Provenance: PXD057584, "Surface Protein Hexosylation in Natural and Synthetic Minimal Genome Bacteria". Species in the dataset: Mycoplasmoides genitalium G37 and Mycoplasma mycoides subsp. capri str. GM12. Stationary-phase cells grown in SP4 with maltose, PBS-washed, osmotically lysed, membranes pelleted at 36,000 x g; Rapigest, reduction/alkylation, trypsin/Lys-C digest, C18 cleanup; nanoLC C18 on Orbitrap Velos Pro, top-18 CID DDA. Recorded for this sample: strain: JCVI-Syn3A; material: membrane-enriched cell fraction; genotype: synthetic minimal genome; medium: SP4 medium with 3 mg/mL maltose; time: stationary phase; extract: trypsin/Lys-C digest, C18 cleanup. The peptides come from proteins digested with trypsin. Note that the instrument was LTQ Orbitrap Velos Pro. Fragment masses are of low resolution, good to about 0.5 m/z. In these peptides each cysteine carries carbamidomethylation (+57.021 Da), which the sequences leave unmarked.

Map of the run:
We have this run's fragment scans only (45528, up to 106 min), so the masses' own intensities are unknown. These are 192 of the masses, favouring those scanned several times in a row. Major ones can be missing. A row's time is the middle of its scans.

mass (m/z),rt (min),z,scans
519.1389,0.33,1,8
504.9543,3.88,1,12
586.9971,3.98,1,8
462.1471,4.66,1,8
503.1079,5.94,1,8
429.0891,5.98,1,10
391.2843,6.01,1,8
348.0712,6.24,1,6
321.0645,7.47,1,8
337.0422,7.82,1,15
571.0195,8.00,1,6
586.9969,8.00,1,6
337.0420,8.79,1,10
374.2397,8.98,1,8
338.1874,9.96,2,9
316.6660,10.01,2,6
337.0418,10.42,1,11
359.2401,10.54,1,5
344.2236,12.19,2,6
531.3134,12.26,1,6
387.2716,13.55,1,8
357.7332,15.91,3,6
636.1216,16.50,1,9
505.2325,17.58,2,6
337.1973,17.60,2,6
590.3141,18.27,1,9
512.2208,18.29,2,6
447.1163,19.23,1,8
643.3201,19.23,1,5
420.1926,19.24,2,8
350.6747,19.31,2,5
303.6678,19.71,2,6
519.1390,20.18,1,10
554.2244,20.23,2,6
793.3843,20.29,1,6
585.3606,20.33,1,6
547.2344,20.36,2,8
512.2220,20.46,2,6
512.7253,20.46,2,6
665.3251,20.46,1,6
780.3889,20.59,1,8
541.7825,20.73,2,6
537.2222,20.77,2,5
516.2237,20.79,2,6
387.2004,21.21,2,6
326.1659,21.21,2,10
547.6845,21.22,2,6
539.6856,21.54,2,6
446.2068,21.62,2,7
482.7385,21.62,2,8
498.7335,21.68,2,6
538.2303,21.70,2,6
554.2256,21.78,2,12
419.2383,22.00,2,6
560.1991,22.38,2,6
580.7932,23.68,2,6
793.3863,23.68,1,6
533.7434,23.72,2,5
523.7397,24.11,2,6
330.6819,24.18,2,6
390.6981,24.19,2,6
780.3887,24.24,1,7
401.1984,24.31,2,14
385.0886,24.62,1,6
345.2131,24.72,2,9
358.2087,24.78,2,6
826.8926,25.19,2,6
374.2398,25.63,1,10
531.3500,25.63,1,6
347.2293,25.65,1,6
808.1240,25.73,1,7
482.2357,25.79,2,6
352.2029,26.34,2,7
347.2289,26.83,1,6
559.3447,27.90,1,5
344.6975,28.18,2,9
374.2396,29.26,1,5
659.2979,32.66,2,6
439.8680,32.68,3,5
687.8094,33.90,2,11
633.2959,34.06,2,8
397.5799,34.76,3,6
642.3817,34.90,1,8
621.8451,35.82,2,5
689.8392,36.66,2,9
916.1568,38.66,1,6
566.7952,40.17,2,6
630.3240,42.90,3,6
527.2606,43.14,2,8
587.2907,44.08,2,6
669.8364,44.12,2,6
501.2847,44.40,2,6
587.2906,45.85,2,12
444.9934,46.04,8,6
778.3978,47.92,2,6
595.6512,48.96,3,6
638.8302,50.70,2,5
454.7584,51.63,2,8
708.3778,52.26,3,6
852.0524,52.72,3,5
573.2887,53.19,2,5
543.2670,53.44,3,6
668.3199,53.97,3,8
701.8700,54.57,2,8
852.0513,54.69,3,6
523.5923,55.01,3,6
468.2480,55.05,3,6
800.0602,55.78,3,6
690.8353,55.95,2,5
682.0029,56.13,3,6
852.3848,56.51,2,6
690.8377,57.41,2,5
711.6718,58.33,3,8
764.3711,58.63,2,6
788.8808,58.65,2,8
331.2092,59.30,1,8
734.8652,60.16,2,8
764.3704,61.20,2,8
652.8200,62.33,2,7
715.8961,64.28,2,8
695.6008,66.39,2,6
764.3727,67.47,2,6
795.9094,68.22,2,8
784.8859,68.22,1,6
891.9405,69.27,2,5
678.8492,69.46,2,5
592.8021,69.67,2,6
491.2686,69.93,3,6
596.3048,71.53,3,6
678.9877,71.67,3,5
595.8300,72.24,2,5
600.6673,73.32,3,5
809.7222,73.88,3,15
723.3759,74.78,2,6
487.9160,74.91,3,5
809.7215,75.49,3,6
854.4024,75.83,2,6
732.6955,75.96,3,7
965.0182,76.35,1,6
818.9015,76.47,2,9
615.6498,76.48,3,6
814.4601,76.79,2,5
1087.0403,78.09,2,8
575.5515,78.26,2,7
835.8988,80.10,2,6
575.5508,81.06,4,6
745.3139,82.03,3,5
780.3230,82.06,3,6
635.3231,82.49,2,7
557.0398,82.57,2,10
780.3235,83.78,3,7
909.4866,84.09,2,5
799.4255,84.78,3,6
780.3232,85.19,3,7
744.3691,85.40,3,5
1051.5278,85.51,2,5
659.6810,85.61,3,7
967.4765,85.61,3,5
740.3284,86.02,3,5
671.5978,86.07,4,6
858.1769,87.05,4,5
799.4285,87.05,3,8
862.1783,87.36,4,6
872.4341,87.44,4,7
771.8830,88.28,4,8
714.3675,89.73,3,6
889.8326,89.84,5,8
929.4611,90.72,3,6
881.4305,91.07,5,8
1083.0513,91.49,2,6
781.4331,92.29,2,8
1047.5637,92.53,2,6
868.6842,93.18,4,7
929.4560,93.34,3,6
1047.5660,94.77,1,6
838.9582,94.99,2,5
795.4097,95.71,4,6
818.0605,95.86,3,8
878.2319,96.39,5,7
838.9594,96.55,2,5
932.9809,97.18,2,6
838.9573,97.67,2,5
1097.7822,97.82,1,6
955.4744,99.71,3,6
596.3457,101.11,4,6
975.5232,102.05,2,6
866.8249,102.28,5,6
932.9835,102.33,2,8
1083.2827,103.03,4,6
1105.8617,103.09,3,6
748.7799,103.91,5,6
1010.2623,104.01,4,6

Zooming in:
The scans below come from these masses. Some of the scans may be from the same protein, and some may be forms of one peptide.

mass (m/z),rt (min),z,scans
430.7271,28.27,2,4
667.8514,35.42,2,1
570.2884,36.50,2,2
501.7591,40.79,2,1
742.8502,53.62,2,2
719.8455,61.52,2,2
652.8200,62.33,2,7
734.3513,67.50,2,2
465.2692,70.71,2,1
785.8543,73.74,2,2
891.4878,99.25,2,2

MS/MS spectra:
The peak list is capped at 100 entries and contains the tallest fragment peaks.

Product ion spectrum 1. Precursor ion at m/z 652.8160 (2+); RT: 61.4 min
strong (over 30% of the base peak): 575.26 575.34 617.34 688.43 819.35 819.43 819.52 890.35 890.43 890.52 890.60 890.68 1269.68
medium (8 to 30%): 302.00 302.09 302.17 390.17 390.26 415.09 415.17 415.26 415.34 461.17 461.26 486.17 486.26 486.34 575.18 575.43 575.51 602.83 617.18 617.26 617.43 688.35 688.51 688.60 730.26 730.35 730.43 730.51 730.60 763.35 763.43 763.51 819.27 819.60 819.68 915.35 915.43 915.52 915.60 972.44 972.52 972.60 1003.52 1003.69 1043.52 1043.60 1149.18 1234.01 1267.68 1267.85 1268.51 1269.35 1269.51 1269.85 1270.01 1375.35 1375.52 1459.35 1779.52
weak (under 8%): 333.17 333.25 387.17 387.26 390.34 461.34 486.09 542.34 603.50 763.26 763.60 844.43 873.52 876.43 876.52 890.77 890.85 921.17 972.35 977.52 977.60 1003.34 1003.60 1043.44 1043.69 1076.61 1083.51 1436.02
Identified fragments: 333.25 y3, 390.26 y4, 461.26 y5, 575.34 y6, 688.43 y7, 819.43 y8, 890.52 y9, 1003.52 y10, 302.09 b3, 415.17 b4, 486.26 b5, 617.34 b6, 730.43 b7, 844.43 b8, 915.52 b9, 972.52 b10, 1043.60 b11, 873.52 y9-NH3, 387.17 a4
First choice: DDAIAMINAGASR
Certainty: 0.99
From: Deoxyribose-phosphate aldolase (deoC, A0AAE2JT80, Mycoplasma mycoides)

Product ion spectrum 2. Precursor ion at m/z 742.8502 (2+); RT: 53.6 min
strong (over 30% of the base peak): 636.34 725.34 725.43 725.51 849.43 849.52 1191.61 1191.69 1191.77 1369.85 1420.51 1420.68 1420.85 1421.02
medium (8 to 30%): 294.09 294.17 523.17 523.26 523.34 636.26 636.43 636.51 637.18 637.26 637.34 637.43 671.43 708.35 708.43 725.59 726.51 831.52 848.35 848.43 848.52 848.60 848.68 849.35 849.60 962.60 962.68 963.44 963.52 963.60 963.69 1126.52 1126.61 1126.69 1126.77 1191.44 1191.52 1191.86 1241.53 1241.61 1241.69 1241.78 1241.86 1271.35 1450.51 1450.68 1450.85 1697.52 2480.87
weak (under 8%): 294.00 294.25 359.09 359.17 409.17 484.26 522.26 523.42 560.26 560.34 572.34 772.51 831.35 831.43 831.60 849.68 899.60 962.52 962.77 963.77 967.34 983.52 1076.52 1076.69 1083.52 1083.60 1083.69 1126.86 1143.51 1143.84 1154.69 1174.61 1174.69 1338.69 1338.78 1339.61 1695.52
Identified fragments: 294.09 y2, 409.17 y3, 523.26 y4, 636.34 y5, 848.60 y7, 963.60 y8, 1126.69 y9, 1241.69 y10, 1369.85 y11, 359.09 b3, 522.26 b4, 849.52 b7, 962.68 b8, 1076.52 b9, 1191.69 b10, 1338.69 b11, 1174.61 b10-NH3, 831.52 b7-H2O or y7-NH3
First choice: DKDYDLVLNDM(ox)K
Certainty: 0.90
From: Deoxyribose-phosphate aldolase (deoC, A0AAE2JT80, Mycoplasma mycoides)

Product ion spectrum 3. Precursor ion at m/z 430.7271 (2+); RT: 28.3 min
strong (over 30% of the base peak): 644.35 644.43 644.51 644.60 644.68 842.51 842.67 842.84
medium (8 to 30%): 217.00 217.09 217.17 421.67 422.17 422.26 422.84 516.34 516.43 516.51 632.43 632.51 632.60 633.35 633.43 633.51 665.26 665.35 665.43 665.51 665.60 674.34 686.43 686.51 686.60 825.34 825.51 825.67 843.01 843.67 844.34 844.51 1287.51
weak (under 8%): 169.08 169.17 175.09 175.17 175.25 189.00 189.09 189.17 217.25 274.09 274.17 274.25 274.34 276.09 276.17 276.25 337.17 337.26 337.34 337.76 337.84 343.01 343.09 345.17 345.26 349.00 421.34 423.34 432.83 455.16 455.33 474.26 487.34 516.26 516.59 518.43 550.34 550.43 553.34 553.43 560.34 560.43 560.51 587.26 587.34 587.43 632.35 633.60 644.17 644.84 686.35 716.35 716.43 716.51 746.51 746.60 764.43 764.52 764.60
Identified fragments: none
First choice: not identified

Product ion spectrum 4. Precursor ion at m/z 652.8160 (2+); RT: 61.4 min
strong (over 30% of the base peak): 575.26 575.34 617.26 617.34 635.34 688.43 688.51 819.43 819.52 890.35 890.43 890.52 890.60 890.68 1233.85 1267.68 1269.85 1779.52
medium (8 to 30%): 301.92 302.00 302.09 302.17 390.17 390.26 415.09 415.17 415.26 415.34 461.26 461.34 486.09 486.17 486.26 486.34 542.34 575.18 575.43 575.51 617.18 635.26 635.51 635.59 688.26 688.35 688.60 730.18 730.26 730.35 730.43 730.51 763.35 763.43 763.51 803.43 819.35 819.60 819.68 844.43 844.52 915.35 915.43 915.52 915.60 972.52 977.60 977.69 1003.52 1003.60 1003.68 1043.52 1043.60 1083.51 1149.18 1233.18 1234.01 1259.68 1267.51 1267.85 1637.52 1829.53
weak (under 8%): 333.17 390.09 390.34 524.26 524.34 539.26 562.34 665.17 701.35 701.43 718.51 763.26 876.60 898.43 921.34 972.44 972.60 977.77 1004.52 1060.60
Same precursor as scan 1 and at about the same time. The peaks in common include that scan's y3, y4, y5, y6, y7, y8, y9 and y10.
Identified fragments: 333.17 y3, 390.26 y4, 461.26 y5, 575.34 y6, 688.43 y7, 819.52 y8, 890.52 y9, 1003.68 y10, 302.09 b3, 415.26 b4, 486.26 b5, 617.34 b6, 730.35 b7, 844.52 b8, 915.52 b9, 972.52 b10, 1043.52 b11, 898.43 b9-NH3, 1004.52 y10 M+1
First choice: DDAIAMINAGASR
Certainty: 0.99
From: Deoxyribose-phosphate aldolase (deoC, A0AAE2JT80, Mycoplasma mycoides)

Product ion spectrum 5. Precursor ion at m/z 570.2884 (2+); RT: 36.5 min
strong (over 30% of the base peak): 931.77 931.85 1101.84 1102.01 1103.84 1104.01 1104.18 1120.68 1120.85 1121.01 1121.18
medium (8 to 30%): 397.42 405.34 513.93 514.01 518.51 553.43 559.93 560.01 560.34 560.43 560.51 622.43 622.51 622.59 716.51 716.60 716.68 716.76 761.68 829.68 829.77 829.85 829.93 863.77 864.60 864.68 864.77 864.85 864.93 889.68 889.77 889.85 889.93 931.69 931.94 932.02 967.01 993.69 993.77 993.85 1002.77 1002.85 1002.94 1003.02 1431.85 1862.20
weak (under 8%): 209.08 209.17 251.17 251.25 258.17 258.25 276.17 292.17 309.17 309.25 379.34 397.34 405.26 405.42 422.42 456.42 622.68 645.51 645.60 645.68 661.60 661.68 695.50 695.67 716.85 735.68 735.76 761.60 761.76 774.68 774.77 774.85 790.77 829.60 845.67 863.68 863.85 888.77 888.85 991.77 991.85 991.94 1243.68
Identified fragments: 405.34 y3, 518.51 y4, 761.68 y6, 931.85 y8, 1002.85 y9, 379.34 b4, 622.51 b6, 735.68 b7, 864.77 b8, 993.77 b9
First choice: HAGIQDIEEK
Certainty: 0.90
From: Lysine--tRNA ligase (lysS, Q6MUG2, Mycoplasma mycoides)

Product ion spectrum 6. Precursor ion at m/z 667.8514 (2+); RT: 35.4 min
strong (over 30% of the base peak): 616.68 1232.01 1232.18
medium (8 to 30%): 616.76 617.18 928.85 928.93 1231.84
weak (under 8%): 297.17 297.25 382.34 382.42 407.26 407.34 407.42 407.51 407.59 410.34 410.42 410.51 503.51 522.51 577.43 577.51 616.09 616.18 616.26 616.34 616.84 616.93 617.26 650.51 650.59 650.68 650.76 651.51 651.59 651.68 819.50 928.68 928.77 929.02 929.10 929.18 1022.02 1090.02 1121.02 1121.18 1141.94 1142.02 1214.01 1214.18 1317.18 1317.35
Identified fragments: 407.42 y3, 522.51 y4, 650.59 y5, 1121.02 y9, 928.85 b8
First choice: TLVEQNKDPYK
Certainty: 0.90
From: Lysine--tRNA ligase (lysS, Q6MUG2, Mycoplasma mycoides)

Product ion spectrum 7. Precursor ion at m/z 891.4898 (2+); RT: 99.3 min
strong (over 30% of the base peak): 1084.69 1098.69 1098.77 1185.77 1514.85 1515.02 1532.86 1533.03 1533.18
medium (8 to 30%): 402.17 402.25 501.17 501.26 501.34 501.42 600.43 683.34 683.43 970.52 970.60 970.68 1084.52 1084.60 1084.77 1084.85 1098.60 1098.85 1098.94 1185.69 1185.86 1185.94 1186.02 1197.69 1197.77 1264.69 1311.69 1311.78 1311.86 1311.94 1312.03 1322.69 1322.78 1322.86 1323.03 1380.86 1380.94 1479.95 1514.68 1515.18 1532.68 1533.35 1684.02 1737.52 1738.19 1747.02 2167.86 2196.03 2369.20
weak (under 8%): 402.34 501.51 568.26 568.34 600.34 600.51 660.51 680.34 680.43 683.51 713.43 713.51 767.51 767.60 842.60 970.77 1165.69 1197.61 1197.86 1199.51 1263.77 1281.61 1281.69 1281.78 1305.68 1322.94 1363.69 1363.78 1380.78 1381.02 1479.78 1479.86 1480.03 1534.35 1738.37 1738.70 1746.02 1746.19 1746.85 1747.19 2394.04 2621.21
Identified fragments: 402.25 y4, 501.26 y5, 600.43 y6, 713.43 y7, 842.60 y8, 970.52 y9, 1084.69 y10, 1197.69 y11, 1311.86 y12, 1281.69 b11, 1380.86 b12, 1479.95 b13, 568.34 b5-NH3, 680.43 b6-H2O, 1165.69 b10-NH3, 1263.77 b11-H2O, 1264.69 b11-NH3, 1363.78 b12-NH3, 1533.03 b14-H2O
First choice: EDLLNLNQELVVVAGR
Certainty: 0.99
From: Lysine--tRNA ligase (lysS, Q6MUG2, Mycoplasma mycoides)

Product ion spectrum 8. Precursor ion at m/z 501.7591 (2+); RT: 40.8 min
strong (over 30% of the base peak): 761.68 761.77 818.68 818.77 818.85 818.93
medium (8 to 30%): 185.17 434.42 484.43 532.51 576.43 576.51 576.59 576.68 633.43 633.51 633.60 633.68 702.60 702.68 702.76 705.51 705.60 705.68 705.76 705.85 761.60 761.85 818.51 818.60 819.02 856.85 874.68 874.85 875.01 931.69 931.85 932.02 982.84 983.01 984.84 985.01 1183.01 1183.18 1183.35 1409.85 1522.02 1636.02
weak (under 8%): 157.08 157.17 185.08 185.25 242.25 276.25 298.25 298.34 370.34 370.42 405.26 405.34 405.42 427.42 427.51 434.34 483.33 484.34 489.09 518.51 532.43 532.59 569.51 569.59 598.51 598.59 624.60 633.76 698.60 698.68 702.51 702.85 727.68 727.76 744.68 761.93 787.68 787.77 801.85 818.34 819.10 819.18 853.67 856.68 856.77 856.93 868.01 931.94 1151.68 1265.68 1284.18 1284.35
Against scan 5, the neutral mass is about 137.06 Da lighter. Shared peaks include scan 5's y3, y4, y6 and y8. Moved by the same mass: that scan's b7 to 598.59 (b6 here), b8 to 727.68 (b7 here).
Identified fragments: 405.34 y3, 518.51 y4, 633.60 y5, 761.68 y6, 874.85 y7, 931.85 y8, 370.34 b4, 598.59 b6, 727.68 b7, 744.68 y6-NH3, 856.85 b8 or y7-H2O
First choice: AGIQDIEEK
Certainty: 0.90
From: Lysine--tRNA ligase (lysS, Q6MUG2, Mycoplasma mycoides)

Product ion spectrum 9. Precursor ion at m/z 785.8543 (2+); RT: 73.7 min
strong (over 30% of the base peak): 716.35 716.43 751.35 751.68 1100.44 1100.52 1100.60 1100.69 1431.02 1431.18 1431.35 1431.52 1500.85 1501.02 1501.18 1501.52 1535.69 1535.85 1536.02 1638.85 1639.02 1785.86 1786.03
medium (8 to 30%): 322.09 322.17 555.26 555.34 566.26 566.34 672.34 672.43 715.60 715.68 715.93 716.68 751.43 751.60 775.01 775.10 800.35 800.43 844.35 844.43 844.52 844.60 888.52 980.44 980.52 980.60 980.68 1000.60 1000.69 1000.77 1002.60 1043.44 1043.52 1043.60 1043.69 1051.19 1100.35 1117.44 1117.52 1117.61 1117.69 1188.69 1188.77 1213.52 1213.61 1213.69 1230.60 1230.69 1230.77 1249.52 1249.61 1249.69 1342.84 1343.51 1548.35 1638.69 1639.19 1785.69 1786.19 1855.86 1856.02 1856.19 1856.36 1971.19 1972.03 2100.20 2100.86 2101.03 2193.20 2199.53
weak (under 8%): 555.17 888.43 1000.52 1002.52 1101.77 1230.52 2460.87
Identified fragments: 322.17 y2, 566.34 y4, 800.43 y6, 1043.52 y8, 1100.52 y9, 1213.69 y10, 1342.84 y11, 1249.61 b11, 1117.61 b10-NH3
First choice: LDEIGDQSFEDFR
Certainty: 0.90
From: Lysine--tRNA ligase (lysS, Q6MUG2, Mycoplasma mycoides)

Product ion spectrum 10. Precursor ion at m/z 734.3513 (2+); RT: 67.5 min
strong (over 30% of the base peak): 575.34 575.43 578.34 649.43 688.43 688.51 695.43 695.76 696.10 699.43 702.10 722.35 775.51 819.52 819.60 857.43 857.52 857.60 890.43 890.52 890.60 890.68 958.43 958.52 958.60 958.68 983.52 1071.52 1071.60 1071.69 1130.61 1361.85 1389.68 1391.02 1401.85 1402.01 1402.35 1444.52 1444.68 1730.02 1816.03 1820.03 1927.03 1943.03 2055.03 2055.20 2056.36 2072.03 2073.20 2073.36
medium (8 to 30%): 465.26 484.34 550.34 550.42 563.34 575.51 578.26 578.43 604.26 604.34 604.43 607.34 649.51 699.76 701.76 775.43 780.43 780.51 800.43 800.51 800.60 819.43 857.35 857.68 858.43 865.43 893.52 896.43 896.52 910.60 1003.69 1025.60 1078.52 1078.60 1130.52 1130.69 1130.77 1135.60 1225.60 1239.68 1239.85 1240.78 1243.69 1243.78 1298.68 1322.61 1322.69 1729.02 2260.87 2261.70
Relative to scan 1, the neutral mass is about 163.07 Da heavier. Shared peaks include scan 1's y6, y7, y8, y9 and y10. Shifted by that mass: that scan's b3 to 465.26 (b4 here), b4 to 578.34 (b5 here), b5 to 649.43 (b6 here), b6 to 780.51 (b7 here), b7 to 893.52 (b8 here).
Identified fragments: 575.43 y6, 688.51 y7, 819.52 y8, 890.52 y9, 1003.69 y10, 465.26 b4, 578.34 b5, 649.43 b6, 780.51 b7, 893.52 b8, 1078.52 b10, 1135.60 b11, 550.34 a5
First choice: YDDAIAMINAGASR
Certainty: 0.65
Lower-ranked matches: something unlisted, probability 0.35
From: Deoxyribose-phosphate aldolase (deoC, A0AAE2JT80, Mycoplasma mycoides), if the peptide is right

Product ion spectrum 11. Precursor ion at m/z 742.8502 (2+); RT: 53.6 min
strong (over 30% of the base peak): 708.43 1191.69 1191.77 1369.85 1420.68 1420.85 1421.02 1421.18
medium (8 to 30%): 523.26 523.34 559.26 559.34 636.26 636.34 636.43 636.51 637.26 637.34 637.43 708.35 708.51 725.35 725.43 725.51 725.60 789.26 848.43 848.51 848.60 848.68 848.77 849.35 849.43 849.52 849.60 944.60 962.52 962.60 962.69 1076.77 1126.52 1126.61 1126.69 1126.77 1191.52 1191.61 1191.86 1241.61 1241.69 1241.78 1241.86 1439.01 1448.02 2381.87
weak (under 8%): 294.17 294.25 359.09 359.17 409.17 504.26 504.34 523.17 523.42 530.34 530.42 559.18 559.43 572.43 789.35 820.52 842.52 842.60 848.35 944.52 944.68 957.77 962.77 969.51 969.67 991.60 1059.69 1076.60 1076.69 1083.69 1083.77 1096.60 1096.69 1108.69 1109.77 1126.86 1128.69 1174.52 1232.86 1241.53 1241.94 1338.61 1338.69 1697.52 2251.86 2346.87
Same precursor as scan 2 and at about the same time. Shared peaks include scan 2's y2, y3, y4, y5, y7, y9, y10 and y11.
Identified fragments: 294.25 y2, 409.17 y3, 523.26 y4, 636.43 y5, 848.60 y7, 1126.61 y9, 1241.78 y10, 1369.85 y11, 359.09 b3, 849.43 b7, 962.60 b8, 1076.77 b9, 1191.69 b10, 1338.69 b11, 1108.69 y9-H2O, 1109.77 y9-NH3, 504.26 b4-H2O, 944.60 b8-H2O, 1059.69 b9-NH3, 1174.52 b10-NH3
First choice: DKDYDLVLNDM(ox)K
Certainty: 0.90
From: Deoxyribose-phosphate aldolase (deoC, A0AAE2JT80, Mycoplasma mycoides)

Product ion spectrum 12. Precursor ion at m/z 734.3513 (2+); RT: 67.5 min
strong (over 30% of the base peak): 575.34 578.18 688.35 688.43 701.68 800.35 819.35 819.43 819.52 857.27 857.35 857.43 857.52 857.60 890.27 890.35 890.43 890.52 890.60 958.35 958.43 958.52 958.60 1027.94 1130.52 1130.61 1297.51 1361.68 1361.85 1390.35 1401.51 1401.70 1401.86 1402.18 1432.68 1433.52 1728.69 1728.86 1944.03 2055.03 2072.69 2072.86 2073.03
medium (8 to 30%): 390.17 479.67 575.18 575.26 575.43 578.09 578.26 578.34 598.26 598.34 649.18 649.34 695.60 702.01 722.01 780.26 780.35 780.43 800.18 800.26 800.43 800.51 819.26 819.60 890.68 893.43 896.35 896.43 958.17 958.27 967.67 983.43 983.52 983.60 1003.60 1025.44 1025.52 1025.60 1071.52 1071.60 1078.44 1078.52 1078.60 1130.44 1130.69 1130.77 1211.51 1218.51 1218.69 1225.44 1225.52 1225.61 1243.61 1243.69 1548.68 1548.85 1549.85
Compared with scan 1, the neutral mass is about 163.07 Da heavier. Recurring here: scan 1's y4, y6, y7, y8, y9 and y10. Moved by the same mass: scan 1's b4 to 578.18 (b5 here), b5 to 649.34 (b6 here), b6 to 780.35 (b7 here), b7 to 893.43 (b8 here), b9 to 1078.52 (b10 here).
Identified fragments: 390.17 y4, 575.34 y6, 688.43 y7, 819.43 y8, 890.43 y9, 1003.60 y10, 578.18 b5, 649.34 b6, 780.35 b7, 893.43 b8, 1078.52 b10
First choice: YDDAIAMINAGASR
Certainty: 0.65
Lower-ranked matches: something unlisted, probability 0.35
From: Deoxyribose-phosphate aldolase (deoC, A0AAE2JT80, Mycoplasma mycoides), if the peptide is right

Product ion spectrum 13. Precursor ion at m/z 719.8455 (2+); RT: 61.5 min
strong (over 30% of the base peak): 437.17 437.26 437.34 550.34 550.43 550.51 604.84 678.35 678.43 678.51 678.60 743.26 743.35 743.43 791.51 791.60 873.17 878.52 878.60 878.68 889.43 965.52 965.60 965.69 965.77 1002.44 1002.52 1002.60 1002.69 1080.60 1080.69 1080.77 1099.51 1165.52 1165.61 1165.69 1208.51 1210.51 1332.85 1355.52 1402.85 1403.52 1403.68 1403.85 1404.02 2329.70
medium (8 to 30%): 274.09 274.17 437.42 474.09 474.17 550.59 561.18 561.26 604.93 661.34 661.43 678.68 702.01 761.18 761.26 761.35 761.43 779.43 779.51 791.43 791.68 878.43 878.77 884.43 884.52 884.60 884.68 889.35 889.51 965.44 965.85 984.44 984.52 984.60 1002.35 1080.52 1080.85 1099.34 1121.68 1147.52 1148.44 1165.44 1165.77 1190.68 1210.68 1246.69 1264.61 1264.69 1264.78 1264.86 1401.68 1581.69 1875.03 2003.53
Identified fragments: 274.17 y2, 437.26 y3, 550.43 y4, 678.43 y5, 791.60 y6, 878.60 y7, 965.69 y8, 1080.69 y9, 1208.51 y10, 604.84 y10 2+, 474.17 b4, 561.18 b5, 761.35 b7, 889.43 b8, 1002.52 b9, 1165.61 b10, 1264.69 b11, 661.34 y5-NH3, 1190.68 y10-H2O, 743.35 b7-H2O, 984.52 b9-H2O, 1147.52 b10-H2O, 1148.44 b10-NH3, 1246.69 b11-H2O
First choice: DDQDSSIQLYVR
Certainty: 0.99
From: Lysine--tRNA ligase (lysS, Q6MUG2, Mycoplasma mycoides)

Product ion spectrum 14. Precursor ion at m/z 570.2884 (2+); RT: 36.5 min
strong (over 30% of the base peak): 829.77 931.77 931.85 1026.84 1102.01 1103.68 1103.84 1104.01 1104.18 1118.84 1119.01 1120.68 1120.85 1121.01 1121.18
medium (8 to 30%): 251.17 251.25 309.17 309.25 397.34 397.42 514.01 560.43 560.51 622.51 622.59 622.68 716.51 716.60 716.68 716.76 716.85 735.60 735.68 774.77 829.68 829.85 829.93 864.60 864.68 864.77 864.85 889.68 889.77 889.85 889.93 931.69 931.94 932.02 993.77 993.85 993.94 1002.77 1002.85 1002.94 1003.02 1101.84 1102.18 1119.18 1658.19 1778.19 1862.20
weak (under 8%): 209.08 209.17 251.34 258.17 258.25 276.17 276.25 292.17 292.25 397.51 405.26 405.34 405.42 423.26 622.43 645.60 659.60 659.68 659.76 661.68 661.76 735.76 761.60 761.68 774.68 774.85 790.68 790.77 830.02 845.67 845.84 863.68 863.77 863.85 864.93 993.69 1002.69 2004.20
Same precursor as scan 5 and at about the same time. Shared peaks include scan 5's b6, b7, b8, b9, y3, y6, y8 and y9.
Identified fragments: 276.25 y2, 405.34 y3, 761.68 y6, 931.85 y8, 1002.85 y9, 622.59 b6, 735.68 b7, 864.77 b8, 993.85 b9
First choice: HAGIQDIEEK
Certainty: 0.90
From: Lysine--tRNA ligase (lysS, Q6MUG2, Mycoplasma mycoides)

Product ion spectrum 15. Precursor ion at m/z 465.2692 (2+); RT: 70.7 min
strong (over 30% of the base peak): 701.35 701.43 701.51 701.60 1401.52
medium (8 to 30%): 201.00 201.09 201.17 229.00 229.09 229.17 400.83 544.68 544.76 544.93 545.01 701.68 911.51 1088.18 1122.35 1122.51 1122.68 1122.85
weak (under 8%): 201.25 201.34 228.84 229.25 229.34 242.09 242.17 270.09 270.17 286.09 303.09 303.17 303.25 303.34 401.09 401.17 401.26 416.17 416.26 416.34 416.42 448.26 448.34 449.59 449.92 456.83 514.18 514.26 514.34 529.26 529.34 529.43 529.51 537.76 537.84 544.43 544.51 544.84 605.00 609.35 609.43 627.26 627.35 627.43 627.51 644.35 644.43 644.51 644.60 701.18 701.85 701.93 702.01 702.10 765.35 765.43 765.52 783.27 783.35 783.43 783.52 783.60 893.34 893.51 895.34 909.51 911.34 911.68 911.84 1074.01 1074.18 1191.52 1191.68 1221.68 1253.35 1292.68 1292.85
Identified fragments: 303.17 y3, 416.34 y4, 529.34 y5, 644.43 y6, 701.43 y7, 229.09 b2, 401.17 b4, 514.26 b5, 783.43 b8, 609.35 b6-H2O, 765.43 b8-H2O, 201.09 a2
First choice: DLGDIIGVK
Certainty: 0.99
From: Lysine--tRNA ligase (lysS, Q6MUG2, Mycoplasma mycoides)

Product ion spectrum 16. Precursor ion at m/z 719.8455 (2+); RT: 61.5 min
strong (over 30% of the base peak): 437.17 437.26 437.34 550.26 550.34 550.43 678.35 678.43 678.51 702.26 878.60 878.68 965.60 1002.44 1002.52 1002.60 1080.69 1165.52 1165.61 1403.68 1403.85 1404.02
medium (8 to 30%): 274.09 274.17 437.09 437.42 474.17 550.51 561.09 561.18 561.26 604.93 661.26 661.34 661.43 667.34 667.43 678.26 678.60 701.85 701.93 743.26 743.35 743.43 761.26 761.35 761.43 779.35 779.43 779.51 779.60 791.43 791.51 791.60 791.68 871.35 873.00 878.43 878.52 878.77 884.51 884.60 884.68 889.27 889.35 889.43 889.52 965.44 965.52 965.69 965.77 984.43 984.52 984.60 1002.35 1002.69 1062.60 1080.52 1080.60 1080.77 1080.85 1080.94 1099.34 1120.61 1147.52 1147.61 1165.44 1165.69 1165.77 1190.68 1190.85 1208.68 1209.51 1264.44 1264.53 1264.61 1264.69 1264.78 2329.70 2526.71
Same precursor as scan 13 and at about the same time. Recurring here: that scan's y4, y5, y6, y7, y8, y9, y10 and y10 2+.
Identified fragments: 274.17 y2, 437.26 y3, 550.34 y4, 678.43 y5, 791.51 y6, 878.60 y7, 965.60 y8, 1080.69 y9, 1208.68 y10, 604.93 y10 2+, 474.17 b4, 561.18 b5, 761.35 b7, 889.43 b8, 1002.52 b9, 1165.61 b10, 1264.61 b11, 661.34 y5-NH3, 1062.60 y9-H2O, 1190.68 y10-H2O, 743.35 b7-H2O, 871.35 b8-H2O, 984.52 b9-H2O, 1147.61 b10-H2O, 1209.51 y10 M+1
First choice: DDQDSSIQLYVR
Certainty: 0.99
From: Lysine--tRNA ligase (lysS, Q6MUG2, Mycoplasma mycoides)

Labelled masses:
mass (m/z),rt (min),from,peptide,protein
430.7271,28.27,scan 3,no label,-
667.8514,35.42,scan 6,TLVEQNKDPYK,lysS
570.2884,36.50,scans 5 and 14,HAGIQDIEEK,lysS
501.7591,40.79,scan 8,AGIQDIEEK,lysS
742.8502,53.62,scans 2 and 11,DKDYDLVLNDM(ox)K,deoC
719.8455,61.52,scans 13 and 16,DDQDSSIQLYVR,lysS
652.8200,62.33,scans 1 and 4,DDAIAMINAGASR,deoC
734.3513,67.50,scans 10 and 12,YDDAIAMINAGASR (uncertain),"deoC, if the peptide is right"
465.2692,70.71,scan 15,DLGDIIGVK,lysS
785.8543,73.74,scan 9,LDEIGDQSFEDFR,lysS
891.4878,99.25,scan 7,EDLLNLNQELVVVAGR,lysS

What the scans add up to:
- Scans 1, 2, 4 and 11: 2 peptides of Deoxyribose-phosphate aldolase (deoC, A0AAE2JT80, Mycoplasma mycoides). These scans cover residues 101-112 and 191-203 of its 222 residues. Scans 10 and 12 may belong here too.
- Scans 5, 6, 7, 8, 9, 13, 14, 15 and 16: 7 peptides of Lysine--tRNA ligase (lysS, Q6MUG2, Mycoplasma mycoides). These scans cover residues 20-30, 53-68, 85-109, 112-120 and 152-161 of its 500 residues.